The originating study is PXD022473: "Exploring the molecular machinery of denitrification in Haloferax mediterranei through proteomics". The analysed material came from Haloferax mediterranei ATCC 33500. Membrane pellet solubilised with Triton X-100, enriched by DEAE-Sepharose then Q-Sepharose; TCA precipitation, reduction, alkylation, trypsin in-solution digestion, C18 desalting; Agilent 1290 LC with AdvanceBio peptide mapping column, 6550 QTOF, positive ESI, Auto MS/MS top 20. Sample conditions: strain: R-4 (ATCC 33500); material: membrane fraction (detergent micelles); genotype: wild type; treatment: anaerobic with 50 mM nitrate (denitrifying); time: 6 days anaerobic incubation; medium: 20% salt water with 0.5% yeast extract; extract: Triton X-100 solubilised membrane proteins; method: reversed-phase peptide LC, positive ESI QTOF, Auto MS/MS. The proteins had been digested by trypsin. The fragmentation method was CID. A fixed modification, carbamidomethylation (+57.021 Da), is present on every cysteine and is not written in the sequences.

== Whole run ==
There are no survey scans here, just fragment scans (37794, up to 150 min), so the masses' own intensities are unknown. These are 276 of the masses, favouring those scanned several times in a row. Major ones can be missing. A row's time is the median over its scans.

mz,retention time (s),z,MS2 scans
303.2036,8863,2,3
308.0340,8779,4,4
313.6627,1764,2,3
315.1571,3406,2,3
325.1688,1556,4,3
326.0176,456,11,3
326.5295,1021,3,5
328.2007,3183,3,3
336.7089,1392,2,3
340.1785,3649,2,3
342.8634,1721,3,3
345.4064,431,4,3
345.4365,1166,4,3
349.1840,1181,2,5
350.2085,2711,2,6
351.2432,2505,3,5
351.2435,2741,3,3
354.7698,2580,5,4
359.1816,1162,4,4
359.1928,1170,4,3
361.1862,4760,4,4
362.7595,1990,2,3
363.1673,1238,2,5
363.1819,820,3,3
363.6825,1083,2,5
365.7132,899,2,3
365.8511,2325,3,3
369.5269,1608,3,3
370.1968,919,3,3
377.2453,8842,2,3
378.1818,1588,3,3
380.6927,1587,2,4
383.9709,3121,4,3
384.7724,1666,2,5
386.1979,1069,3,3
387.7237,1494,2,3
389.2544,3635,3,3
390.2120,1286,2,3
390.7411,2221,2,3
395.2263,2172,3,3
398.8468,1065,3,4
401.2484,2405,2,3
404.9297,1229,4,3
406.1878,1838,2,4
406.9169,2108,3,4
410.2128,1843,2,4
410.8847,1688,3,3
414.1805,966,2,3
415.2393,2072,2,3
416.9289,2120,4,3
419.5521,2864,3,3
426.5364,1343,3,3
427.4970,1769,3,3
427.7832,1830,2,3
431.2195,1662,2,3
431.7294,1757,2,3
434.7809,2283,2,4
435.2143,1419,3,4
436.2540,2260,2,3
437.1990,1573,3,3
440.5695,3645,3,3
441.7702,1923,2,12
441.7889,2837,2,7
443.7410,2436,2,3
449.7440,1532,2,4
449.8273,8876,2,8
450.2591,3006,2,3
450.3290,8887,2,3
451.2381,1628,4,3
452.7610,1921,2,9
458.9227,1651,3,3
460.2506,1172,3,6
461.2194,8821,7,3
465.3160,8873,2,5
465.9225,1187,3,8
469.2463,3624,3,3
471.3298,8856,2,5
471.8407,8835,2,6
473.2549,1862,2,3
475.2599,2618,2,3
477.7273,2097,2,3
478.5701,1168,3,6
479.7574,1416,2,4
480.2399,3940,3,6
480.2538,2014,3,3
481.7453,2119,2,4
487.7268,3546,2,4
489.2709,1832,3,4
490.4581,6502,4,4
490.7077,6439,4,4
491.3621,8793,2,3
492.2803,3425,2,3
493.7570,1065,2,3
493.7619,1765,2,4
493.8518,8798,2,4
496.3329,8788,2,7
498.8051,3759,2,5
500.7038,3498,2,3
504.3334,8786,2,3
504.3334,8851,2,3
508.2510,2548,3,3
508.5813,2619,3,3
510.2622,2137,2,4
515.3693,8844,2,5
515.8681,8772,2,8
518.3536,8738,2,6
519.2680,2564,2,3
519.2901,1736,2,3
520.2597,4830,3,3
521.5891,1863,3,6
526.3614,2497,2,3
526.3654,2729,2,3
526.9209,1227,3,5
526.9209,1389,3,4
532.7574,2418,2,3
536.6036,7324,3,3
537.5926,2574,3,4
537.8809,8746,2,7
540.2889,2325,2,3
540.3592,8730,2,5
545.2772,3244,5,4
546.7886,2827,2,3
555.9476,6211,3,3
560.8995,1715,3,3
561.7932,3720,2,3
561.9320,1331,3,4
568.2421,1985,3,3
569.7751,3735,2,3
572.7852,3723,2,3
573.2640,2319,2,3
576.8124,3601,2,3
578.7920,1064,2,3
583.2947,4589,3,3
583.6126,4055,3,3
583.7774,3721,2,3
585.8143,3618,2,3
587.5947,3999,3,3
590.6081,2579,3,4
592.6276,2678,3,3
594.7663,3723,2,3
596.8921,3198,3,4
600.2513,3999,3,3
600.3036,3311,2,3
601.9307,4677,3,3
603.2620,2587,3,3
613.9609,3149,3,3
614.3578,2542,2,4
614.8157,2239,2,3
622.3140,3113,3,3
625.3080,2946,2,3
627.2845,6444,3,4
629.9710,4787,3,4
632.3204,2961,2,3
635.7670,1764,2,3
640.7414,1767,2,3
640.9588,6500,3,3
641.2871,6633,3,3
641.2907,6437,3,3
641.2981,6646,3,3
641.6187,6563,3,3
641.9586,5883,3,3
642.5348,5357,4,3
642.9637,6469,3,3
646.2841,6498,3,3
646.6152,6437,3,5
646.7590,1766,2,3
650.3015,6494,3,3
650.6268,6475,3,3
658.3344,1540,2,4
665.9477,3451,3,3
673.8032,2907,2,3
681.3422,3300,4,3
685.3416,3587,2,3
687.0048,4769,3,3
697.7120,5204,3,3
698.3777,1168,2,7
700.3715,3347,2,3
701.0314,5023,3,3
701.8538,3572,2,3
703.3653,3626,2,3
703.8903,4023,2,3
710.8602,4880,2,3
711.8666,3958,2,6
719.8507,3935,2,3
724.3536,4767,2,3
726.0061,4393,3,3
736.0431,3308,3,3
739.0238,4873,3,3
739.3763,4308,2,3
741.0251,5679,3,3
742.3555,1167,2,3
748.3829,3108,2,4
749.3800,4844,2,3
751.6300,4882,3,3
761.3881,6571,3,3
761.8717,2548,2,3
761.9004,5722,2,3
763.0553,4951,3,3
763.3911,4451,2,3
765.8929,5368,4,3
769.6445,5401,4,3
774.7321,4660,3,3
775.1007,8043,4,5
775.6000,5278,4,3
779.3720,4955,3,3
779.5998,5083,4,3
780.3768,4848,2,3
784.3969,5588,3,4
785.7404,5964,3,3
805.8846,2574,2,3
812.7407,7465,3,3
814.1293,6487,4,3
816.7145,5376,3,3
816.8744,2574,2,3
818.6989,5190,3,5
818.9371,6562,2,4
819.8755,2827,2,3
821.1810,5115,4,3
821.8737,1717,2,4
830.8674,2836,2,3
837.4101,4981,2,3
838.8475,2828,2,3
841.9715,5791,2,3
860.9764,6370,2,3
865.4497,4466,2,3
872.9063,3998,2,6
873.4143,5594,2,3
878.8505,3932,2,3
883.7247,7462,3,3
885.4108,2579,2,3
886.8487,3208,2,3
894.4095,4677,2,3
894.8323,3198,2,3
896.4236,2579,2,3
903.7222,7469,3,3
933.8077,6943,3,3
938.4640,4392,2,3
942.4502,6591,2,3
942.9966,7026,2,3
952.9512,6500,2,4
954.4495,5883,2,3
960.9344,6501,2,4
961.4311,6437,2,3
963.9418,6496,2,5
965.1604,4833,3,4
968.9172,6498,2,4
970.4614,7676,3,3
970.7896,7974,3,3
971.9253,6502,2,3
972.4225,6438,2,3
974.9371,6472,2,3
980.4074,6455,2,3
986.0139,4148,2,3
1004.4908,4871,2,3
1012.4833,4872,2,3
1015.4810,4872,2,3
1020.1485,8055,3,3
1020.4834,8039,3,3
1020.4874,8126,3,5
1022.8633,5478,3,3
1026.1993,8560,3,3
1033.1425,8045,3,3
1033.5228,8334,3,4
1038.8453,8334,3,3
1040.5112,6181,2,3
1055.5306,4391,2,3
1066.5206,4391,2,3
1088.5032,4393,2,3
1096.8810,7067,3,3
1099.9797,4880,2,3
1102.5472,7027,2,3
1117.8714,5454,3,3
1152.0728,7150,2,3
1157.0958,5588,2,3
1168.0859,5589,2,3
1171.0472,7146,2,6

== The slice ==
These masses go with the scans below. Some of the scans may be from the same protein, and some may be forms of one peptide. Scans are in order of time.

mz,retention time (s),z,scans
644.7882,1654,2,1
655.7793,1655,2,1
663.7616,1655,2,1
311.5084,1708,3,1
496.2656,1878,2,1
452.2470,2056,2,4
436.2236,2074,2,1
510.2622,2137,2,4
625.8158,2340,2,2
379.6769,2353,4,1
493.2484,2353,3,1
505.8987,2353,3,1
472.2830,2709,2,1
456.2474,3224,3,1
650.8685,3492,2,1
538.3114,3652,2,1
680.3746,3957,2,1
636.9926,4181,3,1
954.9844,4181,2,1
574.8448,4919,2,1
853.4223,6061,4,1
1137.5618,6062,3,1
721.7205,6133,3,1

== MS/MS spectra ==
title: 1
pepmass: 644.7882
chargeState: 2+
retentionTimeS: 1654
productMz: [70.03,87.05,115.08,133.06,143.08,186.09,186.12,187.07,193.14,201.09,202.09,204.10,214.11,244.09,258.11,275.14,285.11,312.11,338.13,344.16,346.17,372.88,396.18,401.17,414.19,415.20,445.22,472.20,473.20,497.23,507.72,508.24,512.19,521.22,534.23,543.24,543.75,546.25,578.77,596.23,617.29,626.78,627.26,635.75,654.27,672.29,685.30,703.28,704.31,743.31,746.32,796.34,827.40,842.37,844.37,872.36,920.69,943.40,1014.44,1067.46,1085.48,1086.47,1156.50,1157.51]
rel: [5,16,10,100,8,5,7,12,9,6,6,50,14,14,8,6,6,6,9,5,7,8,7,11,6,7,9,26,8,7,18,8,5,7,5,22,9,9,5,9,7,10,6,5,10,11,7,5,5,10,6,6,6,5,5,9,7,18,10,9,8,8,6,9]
Interpreted peaks:
  133.06 y1
  204.10 y2
  275.14 y3
  346.17 y4
  546.25 y6
  617.29 y7
  746.32 y8
  143.08 b2
  472.20 b5
  543.24 b6
  672.29 b7
  743.31 b8
  872.36 b9
  943.40 b10
  1014.44 b11
  1085.48 b12
  1156.50 b13
  187.07 y2-NH3
  258.11 y3-NH3
  654.27 b7-H2O
  1067.46 b12-H2O
  844.37 a9
  201.09 int. AE
  401.17 int. AAEE
  87.05 immonium N
Suggested sequence: AAAEEAEAEAAAAN (0.99)

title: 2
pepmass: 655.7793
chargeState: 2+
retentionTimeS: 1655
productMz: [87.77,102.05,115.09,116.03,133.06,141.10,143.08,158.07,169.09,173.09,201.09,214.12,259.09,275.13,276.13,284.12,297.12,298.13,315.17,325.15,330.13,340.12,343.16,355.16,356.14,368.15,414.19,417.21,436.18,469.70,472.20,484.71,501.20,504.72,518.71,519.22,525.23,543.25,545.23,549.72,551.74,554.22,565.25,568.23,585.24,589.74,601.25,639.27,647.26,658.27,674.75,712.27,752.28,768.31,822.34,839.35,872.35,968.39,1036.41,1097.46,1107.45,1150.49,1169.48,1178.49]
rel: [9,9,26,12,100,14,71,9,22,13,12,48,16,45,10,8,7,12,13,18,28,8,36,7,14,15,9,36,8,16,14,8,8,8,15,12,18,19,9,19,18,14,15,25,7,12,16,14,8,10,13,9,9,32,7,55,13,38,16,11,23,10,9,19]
Against scan 1, this peptide measures about 21.98 Da heavier. Shared peaks include scan 1's b2, b5, b6, y1 and y3. Moved by the same mass: scan 1's b11 to 1036.41, b12 to 1107.45, b13 to 1178.49, y6 to 568.23, y7 to 639.27.
Interpreted peaks:
  133.06 y1
  275.13 y3
  417.21 y5
  568.23 y6
  639.27 y7
  768.31 y8
  839.35 y9
  968.39 y10
  143.08 b2
  214.12 b3
  343.16 b4
  472.20 b5
  543.25 b6
  1036.41 b11
  1107.45 b12
  1178.49 b13
  116.03 y1-NH3
  325.15 b4-H2O
  525.23 b6-H2O
  115.09 a2
  1150.49 a13
  647.26 precursor-NH3²⁺
  173.09 int. AE-CO
  201.09 int. AE
  259.09 int. EE
  330.13 int. AEE
Suggested sequence: AAAEEAEAEAAAAN, carrying a sodium ion in place of a proton (+21.982 Da) at an undetermined site (0.90)

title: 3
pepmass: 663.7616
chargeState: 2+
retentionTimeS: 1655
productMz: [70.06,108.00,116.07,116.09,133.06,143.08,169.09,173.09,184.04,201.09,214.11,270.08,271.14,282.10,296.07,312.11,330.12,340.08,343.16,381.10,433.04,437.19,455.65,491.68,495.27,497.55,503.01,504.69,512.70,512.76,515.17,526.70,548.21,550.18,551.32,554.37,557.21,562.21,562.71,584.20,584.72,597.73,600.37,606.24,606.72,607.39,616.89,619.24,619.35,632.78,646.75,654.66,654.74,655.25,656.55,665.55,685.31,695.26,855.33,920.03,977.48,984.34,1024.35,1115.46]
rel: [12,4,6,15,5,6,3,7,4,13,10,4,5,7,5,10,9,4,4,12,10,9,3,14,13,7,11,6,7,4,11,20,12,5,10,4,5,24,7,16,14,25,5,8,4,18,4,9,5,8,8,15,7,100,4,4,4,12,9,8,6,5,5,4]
Interpreted peaks:
  133.06 y1
  584.20 y6
  655.25 y7
  855.33 y9
  984.34 y10
  343.16 b4
Suggested sequence: AAAEEAEAEAAAAN + a calcium ion in place of two protons (+37.947 Da) (site open) (0.30)

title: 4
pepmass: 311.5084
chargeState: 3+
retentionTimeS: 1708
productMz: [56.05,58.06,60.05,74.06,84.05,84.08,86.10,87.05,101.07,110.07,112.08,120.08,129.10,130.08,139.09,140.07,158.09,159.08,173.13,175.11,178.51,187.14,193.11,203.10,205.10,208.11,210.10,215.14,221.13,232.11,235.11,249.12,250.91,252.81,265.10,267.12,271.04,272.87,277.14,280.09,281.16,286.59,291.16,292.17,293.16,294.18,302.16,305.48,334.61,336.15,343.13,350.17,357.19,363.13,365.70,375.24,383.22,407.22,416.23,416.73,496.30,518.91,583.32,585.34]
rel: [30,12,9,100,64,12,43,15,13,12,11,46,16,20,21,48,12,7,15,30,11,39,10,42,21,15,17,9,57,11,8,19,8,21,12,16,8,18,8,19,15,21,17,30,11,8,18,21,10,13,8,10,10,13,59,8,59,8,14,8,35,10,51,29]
Interpreted peaks:
  383.22 y3
  496.30 y4
  583.32 y5
  292.17 y5²⁺
  365.70 y6²⁺
  416.23 y7²⁺
  203.10 b2
  350.17 b3
  357.19 y6-NH3²⁺
  407.22 y7-H2O²⁺
  74.06 a1
  336.15 int. TFS
  86.10 immonium L/I
  110.07 immonium H
  120.08 immonium F
Suggested sequence: TTFSIAHR (0.85)

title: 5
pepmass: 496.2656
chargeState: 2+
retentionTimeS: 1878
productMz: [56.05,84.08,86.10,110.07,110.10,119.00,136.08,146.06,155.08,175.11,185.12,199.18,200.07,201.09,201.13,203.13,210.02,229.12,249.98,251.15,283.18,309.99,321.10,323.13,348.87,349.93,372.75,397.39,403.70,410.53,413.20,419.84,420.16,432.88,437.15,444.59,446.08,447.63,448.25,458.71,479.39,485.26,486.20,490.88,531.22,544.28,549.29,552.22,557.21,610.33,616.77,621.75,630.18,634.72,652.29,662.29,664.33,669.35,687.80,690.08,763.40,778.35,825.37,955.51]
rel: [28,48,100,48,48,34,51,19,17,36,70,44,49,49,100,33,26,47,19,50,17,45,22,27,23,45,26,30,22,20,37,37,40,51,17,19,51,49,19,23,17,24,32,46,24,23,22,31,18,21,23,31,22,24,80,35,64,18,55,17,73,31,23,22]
Interpreted peaks:
  448.25 y4
  549.29 y5
  664.33 y6
  763.40 y7
  229.12 b2
  201.13 a2
  86.10 immonium L/I
Suggested sequence: DIVDTSVSR (0.90)

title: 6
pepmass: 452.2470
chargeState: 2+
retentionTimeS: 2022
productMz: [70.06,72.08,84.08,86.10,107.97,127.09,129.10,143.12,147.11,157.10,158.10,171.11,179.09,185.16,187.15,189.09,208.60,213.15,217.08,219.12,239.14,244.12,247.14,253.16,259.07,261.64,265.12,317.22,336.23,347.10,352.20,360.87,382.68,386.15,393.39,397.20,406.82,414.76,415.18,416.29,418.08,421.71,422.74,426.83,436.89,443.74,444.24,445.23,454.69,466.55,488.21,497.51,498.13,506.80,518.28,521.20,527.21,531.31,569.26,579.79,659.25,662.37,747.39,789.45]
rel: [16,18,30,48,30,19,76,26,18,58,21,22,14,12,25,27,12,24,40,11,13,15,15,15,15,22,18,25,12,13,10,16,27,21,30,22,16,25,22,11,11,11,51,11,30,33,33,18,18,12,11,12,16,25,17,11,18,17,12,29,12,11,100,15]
Interpreted peaks:
  147.11 y1
  317.22 y3
  416.29 y4
  531.31 y5
  747.39 y7
  157.10 b2
  569.26 b6-H2O
  129.10 a2
  443.74 precursor-NH3²⁺
  72.08 immonium V
  84.08 immonium K-NH3
  86.10 immonium L/I
  444.24 precursor-NH3²⁺+i
Suggested sequence: GVSEDVLGK (0.98)

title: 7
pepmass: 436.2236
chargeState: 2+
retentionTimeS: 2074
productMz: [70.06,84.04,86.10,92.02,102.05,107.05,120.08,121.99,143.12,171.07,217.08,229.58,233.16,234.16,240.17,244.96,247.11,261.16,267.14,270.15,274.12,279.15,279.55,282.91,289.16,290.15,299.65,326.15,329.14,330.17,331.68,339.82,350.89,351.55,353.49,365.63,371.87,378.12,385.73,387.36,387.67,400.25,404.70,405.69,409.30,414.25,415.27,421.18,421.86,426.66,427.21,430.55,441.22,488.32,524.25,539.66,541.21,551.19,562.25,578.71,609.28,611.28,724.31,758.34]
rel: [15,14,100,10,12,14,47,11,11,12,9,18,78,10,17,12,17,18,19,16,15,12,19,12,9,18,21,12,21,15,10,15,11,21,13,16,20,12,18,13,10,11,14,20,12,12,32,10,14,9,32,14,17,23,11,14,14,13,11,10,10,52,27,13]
Interpreted peaks:
  524.25 y4
  611.28 y5
  758.34 y6
  261.16 b2
  233.16 a2
  427.21 precursor-H2O²⁺
  86.10 immonium L/I
  102.05 immonium E
  120.08 immonium F
Suggested sequence: LFSEYGR (0.85)

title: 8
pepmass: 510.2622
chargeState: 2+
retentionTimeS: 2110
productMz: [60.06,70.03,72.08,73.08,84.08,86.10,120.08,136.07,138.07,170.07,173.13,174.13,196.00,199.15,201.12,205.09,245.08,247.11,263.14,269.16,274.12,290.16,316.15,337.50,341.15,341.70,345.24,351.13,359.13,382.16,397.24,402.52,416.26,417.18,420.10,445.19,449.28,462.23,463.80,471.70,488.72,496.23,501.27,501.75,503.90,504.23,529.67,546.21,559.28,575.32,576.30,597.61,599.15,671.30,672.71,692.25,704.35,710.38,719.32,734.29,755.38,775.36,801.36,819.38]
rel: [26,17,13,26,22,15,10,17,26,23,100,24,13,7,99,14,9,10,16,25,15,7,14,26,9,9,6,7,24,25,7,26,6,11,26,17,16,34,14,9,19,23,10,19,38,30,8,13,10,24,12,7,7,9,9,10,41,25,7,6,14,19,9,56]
Interpreted peaks:
  462.23 y4
  575.32 y5
  704.35 y6
  819.38 y7
  201.12 b2
  316.15 b3
  445.19 b4
  801.36 y7-H2O
  173.13 a2
  501.75 precursor-NH3²⁺
  86.10 immonium L/I
Suggested sequence: SLDELTADR (0.90)

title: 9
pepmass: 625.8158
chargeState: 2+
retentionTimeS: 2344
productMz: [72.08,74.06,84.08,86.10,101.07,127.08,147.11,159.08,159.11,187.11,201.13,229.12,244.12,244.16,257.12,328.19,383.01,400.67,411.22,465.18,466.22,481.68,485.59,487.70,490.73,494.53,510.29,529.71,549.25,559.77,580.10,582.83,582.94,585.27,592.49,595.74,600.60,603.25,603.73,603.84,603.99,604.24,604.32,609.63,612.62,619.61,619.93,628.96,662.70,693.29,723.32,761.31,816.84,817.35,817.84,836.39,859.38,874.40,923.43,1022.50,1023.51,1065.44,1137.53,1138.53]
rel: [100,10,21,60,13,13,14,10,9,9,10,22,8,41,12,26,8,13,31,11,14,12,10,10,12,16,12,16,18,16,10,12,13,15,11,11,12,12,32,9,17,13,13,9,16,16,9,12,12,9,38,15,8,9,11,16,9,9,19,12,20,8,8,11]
Interpreted peaks:
  147.11 y1
  549.25 y5
  723.32 y7
  836.39 y8
  923.43 y9
  1022.50 y10
  1137.53 y11
  229.12 b2
  328.19 b3
  510.29 b5-H2O
  72.08 immonium V
  86.10 immonium L/I
  1138.53 y11+i
Suggested sequence: IDVSLSSSDEAK (0.99)

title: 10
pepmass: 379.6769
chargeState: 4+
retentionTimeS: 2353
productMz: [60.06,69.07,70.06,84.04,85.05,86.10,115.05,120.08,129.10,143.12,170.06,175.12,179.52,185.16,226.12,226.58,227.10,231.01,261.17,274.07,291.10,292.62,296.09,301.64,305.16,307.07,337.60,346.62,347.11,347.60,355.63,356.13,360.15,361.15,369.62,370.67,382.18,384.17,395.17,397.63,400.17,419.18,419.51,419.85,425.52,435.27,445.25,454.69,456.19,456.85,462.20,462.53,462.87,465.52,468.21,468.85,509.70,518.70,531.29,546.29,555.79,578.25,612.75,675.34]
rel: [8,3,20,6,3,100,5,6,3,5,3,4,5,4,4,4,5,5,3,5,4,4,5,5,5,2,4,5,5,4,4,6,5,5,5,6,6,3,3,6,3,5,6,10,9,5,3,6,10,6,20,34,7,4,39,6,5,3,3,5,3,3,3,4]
Interpreted peaks:
  175.12 y1
  435.27 y3
  301.64 y4²⁺
  382.18 y8³⁺
  468.21 y10³⁺
  305.16 y2-NH3
  84.04 immonium E-H2O
  86.10 immonium L/I
  120.08 immonium F
Suggested sequence: LEEQEREEIFR and a calcium ion in place of two protons (+37.947 Da), position not fixed by the fragments (0.85)

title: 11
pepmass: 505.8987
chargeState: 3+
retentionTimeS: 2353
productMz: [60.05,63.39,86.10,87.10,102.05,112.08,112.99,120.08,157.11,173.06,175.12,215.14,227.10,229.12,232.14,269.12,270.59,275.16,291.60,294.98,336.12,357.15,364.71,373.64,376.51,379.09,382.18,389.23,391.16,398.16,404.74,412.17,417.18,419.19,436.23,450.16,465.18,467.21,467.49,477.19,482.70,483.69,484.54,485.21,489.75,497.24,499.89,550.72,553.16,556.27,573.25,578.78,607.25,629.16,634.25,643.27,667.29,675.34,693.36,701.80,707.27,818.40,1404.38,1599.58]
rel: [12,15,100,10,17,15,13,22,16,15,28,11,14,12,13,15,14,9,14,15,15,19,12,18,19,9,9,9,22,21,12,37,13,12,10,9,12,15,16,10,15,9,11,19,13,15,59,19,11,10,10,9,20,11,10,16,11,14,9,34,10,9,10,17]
Interpreted peaks:
  175.12 y1
  489.75 y7²⁺
  701.80 y10²⁺
  412.17 b6²⁺
  157.11 y1-H2O
  675.34 y5-H2O
  215.14 a2
  499.89 precursor-H2O³⁺
  86.10 immonium L/I
  102.05 immonium E
  120.08 immonium F
Suggested sequence: LEEQEREEIFR and a calcium ion in place of two protons (+37.947 Da), position not fixed by the fragments (0.35)

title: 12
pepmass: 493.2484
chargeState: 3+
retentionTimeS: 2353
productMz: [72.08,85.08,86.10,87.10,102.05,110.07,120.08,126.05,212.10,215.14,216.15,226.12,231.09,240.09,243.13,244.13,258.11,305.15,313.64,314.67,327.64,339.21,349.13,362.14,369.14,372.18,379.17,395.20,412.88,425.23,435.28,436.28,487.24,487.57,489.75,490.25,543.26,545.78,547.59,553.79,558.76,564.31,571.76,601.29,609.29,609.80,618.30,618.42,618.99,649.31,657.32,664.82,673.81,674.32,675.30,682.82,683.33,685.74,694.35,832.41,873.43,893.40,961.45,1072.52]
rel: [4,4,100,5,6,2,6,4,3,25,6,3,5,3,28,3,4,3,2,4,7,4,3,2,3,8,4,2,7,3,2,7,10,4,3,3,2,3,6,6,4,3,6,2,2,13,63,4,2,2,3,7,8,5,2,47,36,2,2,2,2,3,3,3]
Interpreted peaks:
  435.28 y3
  564.31 y4
  425.23 y6²⁺
  489.75 y7²⁺
  553.79 y8²⁺
  618.30 y9²⁺
  682.82 y10²⁺
  243.13 b2
  372.18 b3
  609.80 y9-NH3²⁺
  673.81 y10-H2O²⁺
  674.32 y10-NH3²⁺
  215.14 a2
  487.24 precursor-H2O³⁺
  487.57 precursor-NH3³⁺
  86.10 immonium L/I
  120.08 immonium F
  87.10 immonium L/I+i
  216.15 a2+i
Suggested sequence: LEEQEREEIFR (0.99)

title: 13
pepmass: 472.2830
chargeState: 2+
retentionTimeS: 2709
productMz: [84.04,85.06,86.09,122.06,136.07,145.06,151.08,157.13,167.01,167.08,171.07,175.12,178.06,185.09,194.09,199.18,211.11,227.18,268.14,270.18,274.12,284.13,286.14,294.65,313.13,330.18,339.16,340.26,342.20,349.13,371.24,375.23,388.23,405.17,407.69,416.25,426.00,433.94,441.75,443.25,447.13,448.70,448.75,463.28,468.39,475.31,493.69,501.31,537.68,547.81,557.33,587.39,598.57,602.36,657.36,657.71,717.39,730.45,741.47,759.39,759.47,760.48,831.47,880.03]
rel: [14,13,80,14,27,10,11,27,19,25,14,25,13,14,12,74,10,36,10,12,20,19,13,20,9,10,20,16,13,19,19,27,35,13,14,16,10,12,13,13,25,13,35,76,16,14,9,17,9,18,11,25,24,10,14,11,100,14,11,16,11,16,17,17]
Interpreted peaks:
  175.12 y1
  388.23 y4
  501.31 y5
  602.36 y6
  717.39 y7
  227.18 b2
  342.20 b3
  443.25 b4
  199.18 a2
  463.28 precursor-H2O²⁺
  86.09 immonium L/I
Suggested sequence: LLDTIAAAR (0.98)

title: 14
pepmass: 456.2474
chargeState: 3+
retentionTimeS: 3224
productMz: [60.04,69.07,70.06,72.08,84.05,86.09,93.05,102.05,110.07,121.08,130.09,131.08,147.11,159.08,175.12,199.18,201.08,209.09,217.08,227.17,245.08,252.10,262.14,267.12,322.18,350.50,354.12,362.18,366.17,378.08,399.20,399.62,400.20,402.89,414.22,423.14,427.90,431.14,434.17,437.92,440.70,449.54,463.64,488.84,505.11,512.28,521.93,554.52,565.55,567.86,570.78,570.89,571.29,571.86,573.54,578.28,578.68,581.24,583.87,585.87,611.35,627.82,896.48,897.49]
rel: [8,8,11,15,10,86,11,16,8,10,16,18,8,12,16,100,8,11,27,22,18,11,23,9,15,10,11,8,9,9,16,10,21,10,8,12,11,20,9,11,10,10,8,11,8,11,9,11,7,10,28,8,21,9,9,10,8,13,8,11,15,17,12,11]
Interpreted peaks:
  147.11 y1
  262.14 y2
  399.20 y3
  512.28 y4
  611.35 y5
  896.48 y8
  570.78 y10²⁺
  227.17 b2
  130.09 y1-NH3
  199.18 a2
  366.17 int. LHD
  431.14 int. DEAD
  72.08 immonium V
  86.09 immonium L/I
  102.05 immonium E
  110.07 immonium H
Suggested sequence: LIDEADVVLHDK (0.99)

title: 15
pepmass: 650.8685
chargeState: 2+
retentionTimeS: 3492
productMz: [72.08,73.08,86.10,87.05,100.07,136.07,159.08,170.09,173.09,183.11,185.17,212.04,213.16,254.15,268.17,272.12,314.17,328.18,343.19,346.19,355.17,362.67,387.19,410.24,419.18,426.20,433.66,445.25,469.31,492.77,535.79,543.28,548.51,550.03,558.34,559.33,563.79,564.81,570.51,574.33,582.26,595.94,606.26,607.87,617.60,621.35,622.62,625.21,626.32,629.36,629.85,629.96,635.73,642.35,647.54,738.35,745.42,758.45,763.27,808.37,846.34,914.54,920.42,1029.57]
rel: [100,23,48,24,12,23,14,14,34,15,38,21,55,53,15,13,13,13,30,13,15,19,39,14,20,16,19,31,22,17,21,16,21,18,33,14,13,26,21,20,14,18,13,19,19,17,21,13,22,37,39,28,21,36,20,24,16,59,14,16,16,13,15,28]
Interpreted peaks:
  346.19 y3
  445.25 y4
  558.34 y5
  758.45 y7
  914.54 y9
  1029.57 y10
  564.81 y11²⁺
  173.09 b2
  387.19 b4
  543.28 b6
  254.15 b3-H2O
  426.20 b5-H2O
  626.32 b7-H2O
  642.35 precursor-NH3²⁺
  272.12 int. VDG
  72.08 immonium V
  86.10 immonium L/I
  87.05 immonium N
  73.08 immonium V+i
Suggested sequence: ATVDGVTVLVGNR (0.99)

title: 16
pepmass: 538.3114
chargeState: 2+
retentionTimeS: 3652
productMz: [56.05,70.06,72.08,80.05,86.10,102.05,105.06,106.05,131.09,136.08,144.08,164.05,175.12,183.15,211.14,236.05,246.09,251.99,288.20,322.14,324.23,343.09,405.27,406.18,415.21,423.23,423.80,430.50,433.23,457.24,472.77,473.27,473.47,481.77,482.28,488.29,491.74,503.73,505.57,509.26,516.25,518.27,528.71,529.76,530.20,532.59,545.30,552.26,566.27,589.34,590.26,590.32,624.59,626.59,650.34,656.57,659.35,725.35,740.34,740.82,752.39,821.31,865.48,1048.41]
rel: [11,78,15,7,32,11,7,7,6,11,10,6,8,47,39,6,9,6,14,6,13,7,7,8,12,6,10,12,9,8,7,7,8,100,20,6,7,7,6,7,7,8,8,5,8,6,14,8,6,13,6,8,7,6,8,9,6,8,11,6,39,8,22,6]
Interpreted peaks:
  175.12 y1
  288.20 y2
  589.34 y5
  752.39 y6
  865.48 y7
  481.77 y8²⁺
  211.14 b2
  324.23 b3
  472.77 y8-H2O²⁺
  183.15 a2
  70.06 immonium P
  86.10 immonium L/I
  102.05 immonium E
  136.08 immonium Y
  473.27 y8-H2O²⁺+i
Suggested sequence: LPLYTAELR (0.99)

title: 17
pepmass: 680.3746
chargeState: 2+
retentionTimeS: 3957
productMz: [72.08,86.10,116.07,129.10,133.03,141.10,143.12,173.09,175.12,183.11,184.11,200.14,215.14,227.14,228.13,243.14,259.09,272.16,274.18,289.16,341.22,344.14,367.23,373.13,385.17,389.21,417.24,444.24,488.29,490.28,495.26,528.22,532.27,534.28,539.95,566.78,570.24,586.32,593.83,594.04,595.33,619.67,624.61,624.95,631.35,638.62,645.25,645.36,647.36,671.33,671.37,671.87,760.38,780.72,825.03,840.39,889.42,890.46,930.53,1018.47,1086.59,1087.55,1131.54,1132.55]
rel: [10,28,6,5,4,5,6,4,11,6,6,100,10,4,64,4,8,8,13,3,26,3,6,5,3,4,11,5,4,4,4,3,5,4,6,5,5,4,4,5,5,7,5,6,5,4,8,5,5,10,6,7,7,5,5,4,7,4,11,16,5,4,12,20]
Interpreted peaks:
  175.12 y1
  274.18 y2
  389.21 y3
  488.29 y4
  930.53 y8
  595.33 y11²⁺
  272.16 b3
  1086.59 b11
  586.32 y11-H2O²⁺
  143.12 a2
  671.37 precursor-H2O²⁺
  671.87 precursor-NH3²⁺
  72.08 immonium V
  86.10 immonium L/I
Suggested sequence: VATGTLDTIVDVR (0.99)
Likely also present: NIIEEDLDIER (2+, m/z 679.85): b2 228.13, b3 341.22, y3 417.24, y4 532.27, y5 645.36, y6 760.38, y7 889.42, y8 1018.47

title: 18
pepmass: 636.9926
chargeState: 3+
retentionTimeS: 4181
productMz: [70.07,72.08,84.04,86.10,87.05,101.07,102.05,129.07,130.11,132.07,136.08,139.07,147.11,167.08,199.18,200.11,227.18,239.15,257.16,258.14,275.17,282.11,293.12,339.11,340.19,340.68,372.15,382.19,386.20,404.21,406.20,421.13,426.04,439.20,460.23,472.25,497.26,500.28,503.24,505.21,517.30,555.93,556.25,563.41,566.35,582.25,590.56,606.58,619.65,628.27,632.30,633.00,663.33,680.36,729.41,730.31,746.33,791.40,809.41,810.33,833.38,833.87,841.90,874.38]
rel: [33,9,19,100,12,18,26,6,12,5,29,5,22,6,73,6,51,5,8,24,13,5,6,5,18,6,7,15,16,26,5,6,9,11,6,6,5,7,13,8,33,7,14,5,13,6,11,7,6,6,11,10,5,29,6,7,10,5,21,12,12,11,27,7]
Interpreted peaks:
  147.11 y1
  275.17 y2
  404.21 y3
  517.30 y4
  680.36 y5
  340.68 y5²⁺
  809.41 y6
  841.90 y13²⁺
  227.18 b2
  566.35 b5
  729.41 b6
  257.16 y2-H2O
  258.14 y2-NH3
  386.20 y3-H2O
  500.28 y4-NH3
  663.33 y5-NH3
  791.40 y6-H2O
  460.23 y7-H2O²⁺
  833.38 y13-NH3²⁺
  199.18 a2
  340.19 int. LPE
  372.15 int. ENQ
  503.24 int. PELY
  746.33 int. PELYEN
  70.07 immonium P
  84.04 immonium E-H2O
  86.10 immonium L/I
  87.05 immonium N
  101.07 immonium Q
  102.05 immonium E
  136.08 immonium Y
Suggested sequence: LLPELYENQEYIEQK (0.99)

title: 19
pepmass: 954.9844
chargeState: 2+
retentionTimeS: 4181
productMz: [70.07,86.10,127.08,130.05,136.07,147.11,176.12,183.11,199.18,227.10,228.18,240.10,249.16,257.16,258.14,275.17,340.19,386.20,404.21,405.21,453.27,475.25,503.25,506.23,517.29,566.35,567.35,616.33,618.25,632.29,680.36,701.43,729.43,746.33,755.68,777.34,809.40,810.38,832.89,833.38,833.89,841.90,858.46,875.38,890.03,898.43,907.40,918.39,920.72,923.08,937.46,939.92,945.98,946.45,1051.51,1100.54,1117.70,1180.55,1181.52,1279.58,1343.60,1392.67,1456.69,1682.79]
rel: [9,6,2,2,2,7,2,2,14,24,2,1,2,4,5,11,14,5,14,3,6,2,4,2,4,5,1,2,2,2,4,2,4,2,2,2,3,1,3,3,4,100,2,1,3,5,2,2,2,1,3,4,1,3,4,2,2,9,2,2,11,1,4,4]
The same neutral mass as scan 18, at another charge and at about the same time. Shared peaks include scan 18's b6, y1, y2, y3, y4, y5, y6 and y13²⁺.
Interpreted peaks:
  147.11 y1
  275.17 y2
  404.21 y3
  517.29 y4
  680.36 y5
  809.40 y6
  937.46 y7
  1051.51 y8
  1180.55 y9
  1343.60 y10
  1456.69 y11
  1682.79 y13
  841.90 y13²⁺
  898.43 y14²⁺
  453.27 b4
  566.35 b5
  729.43 b6
  858.46 b7
  1392.67 b11
  257.16 y2-H2O
  258.14 y2-NH3
  386.20 y3-H2O
  832.89 y13-H2O²⁺
  833.38 y13-NH3²⁺
  199.18 a2
  945.98 precursor-H2O²⁺
  227.10 int. PE
  340.19 int. LPE
  503.25 int. PELY
  632.29 int. PELYE
  746.33 int. PELYEN
  70.07 immonium P
  86.10 immonium L/I
  136.07 immonium Y
  833.89 y13-NH3²⁺+i
Suggested sequence: LLPELYENQEYIEQK (0.99)

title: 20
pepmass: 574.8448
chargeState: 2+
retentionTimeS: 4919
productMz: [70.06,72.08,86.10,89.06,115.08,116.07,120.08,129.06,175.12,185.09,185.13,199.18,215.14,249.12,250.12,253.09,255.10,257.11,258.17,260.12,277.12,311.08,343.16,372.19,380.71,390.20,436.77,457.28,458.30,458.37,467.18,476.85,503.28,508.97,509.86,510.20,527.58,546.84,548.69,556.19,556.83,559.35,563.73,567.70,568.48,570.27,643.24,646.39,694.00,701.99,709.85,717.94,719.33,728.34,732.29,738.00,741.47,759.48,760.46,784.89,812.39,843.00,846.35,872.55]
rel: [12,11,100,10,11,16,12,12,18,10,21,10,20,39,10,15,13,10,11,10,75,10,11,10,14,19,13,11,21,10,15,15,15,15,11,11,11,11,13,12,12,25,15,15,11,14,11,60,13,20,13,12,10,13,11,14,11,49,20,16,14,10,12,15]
Interpreted peaks:
  175.12 y1
  458.30 y4
  559.35 y5
  646.39 y6
  759.48 y7
  872.55 y8
  436.77 y8²⁺
  277.12 b2
  390.20 b3
  503.28 b4
  741.47 y7-H2O
  372.19 b3-H2O
  249.12 a2
  185.13 int. AL
  72.08 immonium V
  86.10 immonium L/I
  120.08 immonium F
Suggested sequence: EFLLSTALVR (0.90)

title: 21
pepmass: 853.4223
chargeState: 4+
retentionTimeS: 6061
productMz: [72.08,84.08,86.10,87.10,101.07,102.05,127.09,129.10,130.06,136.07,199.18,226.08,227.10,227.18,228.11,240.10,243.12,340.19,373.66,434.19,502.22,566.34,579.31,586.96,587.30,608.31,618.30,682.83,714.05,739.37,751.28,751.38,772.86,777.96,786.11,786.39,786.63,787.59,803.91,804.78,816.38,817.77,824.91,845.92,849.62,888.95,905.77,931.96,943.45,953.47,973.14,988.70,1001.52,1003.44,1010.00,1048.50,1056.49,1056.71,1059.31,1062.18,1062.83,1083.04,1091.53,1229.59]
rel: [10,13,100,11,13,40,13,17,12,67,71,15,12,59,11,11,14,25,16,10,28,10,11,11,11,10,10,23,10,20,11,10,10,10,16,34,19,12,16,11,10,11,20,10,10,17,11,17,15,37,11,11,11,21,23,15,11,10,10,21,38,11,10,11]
Interpreted peaks:
  618.30 y9²⁺
  682.83 y10²⁺
  739.37 y11²⁺
  824.91 y12²⁺
  888.95 y13²⁺
  953.47 y14²⁺
  1010.00 y15²⁺
  1091.53 y16²⁺
  1062.18 y24³⁺
  227.18 b2
  1229.59 b10
  1001.52 y15-NH3²⁺
  1083.04 y16-NH3²⁺
  199.18 a2
  340.19 int. LPE
  86.10 immonium L/I
  102.05 immonium E
  136.07 immonium Y
Suggested sequence: LLPELYENQEYIEQK[Carbamyl]LEEQEREEIFR (0.40)

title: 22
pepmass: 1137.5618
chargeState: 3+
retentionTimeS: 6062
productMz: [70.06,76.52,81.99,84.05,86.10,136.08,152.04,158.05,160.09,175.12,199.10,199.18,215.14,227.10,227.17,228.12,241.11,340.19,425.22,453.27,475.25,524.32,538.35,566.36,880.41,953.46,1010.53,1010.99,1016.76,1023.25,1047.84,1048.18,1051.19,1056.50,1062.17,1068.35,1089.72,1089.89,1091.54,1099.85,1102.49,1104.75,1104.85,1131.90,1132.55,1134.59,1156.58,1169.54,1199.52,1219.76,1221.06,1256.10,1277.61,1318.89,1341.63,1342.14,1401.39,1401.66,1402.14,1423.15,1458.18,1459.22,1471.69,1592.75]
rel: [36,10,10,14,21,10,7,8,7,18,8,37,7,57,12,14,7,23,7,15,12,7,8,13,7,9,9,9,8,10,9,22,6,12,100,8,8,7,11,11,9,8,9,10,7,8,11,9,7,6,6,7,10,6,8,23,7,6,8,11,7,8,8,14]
Interpreted peaks:
  175.12 y1
  953.46 y14²⁺
  1091.54 y16²⁺
  1341.63 y20²⁺
  1423.15 y21²⁺
  1592.75 y24²⁺
  1062.17 y24³⁺
  227.17 b2
  453.27 b4
  566.36 b5
  880.41 y13-NH3²⁺
  199.18 a2
  538.35 a5
  1131.90 precursor-NH3³⁺
  70.06 immonium P
  84.05 immonium E-H2O
  86.10 immonium L/I
  136.08 immonium Y
  1342.14 y20²⁺+i
Suggested sequence: LLPELYENQEYIEQK[Carbamyl]LEEQEREEIFR (0.30)

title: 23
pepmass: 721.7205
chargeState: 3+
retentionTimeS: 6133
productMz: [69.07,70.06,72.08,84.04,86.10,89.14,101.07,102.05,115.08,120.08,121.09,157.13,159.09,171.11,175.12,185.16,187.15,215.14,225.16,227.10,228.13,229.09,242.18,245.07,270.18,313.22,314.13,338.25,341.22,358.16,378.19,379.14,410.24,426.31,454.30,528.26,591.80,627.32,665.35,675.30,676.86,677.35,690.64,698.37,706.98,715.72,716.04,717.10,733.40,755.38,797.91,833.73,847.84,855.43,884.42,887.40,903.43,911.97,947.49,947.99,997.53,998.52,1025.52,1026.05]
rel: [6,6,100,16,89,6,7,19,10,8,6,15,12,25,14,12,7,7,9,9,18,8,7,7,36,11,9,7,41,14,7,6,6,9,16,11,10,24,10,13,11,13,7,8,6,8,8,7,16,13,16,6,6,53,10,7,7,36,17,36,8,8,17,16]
Interpreted peaks:
  175.12 y1
  755.38 y7
  378.19 y7²⁺
  884.42 y8
  591.80 y11²⁺
  627.32 y12²⁺
  676.86 y13²⁺
  733.40 y14²⁺
  797.91 y15²⁺
  855.43 y16²⁺
  911.97 y17²⁺
  947.49 y18²⁺
  1025.52 y20²⁺
  171.11 b2
  270.18 b3
  341.22 b4
  454.30 b5
  698.37 b7
  242.18 a3
  313.22 a4
  426.31 a5
  715.72 precursor-H2O³⁺
  716.04 precursor-NH3³⁺
  228.13 int. GVA
  358.16 int. IDE
  72.08 immonium V
  84.04 immonium E-H2O
  86.10 immonium L/I
  102.05 immonium E
  677.35 y13²⁺+i
  947.99 y18²⁺+i
Suggested sequence: IGVAIDELVANALEHGGETVR (0.99)

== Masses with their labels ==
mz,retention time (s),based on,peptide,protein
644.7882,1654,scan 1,AAAEEAEAEAAAAN,atpD
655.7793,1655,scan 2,"AAAEEAEAEAAAAN plus a sodium ion in place of a proton (+21.982 Da), site not determined",atpD
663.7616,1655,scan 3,AAAEEAEAEAAAAN with a calcium ion in place of two protons (+37.947 Da); the site is not settled (only a guess),"atpD, if the peptide is right"
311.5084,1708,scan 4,TTFSIAHR,mdlB
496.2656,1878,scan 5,DIVDTSVSR,atoS
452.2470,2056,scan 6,GVSEDVLGK,RNA-free ribonuclease P (I3R3M8)
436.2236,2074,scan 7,LFSEYGR,mdlB
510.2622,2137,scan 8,SLDELTADR,mdlB
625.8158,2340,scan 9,IDVSLSSSDEAK,atoS
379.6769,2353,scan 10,LEEQEREEIFR + a calcium ion in place of two protons (+37.947 Da) (site open),atpD
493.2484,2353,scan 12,LEEQEREEIFR,atpD
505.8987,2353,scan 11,"LEEQEREEIFR plus a calcium ion in place of two protons (+37.947 Da), site not determined (only a guess)","atpD, if the peptide is right"
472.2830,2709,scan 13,LLDTIAAAR,RNA-free ribonuclease P (I3R3M8)
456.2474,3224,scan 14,LIDEADVVLHDK,cobA
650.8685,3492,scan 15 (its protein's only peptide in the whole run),ATVDGVTVLVGNR,copA3 (rests on one peptide)
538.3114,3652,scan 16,LPLYTAELR,cobA
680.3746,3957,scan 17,VATGTLDTIVDVR,cobA
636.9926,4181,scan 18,LLPELYENQEYIEQK,atpD
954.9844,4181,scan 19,LLPELYENQEYIEQK,atpD
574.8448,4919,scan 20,EFLLSTALVR,atoS
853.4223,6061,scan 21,LLPELYENQEYIEQK[Carbamyl]LEEQEREEIFR (only a guess),"atpD, if the peptide is right"
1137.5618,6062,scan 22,LLPELYENQEYIEQK[Carbamyl]LEEQEREEIFR (only a guess),"atpD, if the peptide is right"
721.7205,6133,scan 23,IGVAIDELVANALEHGGETVR,atoS

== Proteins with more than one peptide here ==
- Scans 1, 2, 10, 12, 18 and 19: 3 peptides of A-type ATP synthase subunit D (atpD, I3R1D4). These scans cover residues 173-198 and 215-228 of its 228 residues. Scans 3, 11, 21 and 22 may belong here too.
- Scans 4, 7 and 8: 3 peptides of ABC transporter ATP-binding protein (mdlB, I3R1V2). These scans cover residues 24-30 and 561-577 of its 645 residues.
- Scans 5, 9, 20 and 23: 4 peptides of histidine kinase (atoS, I3RAY5). These scans cover residues 169-178, 398-406 and 432-464 of its 547 residues.
- Scans 6 and 13: 2 peptides of RNA-free ribonuclease P (HFX_1122, I3R3M8). These scans cover residues 36-44 and 69-77 of its 232 residues.
- Scans 14, 16 and 17: 3 peptides of uroporphyrinogen-III C-methyltransferase (cobA, I3R0R9). These scans cover residues 42-53, 193-201 and 224-236 of its 285 residues.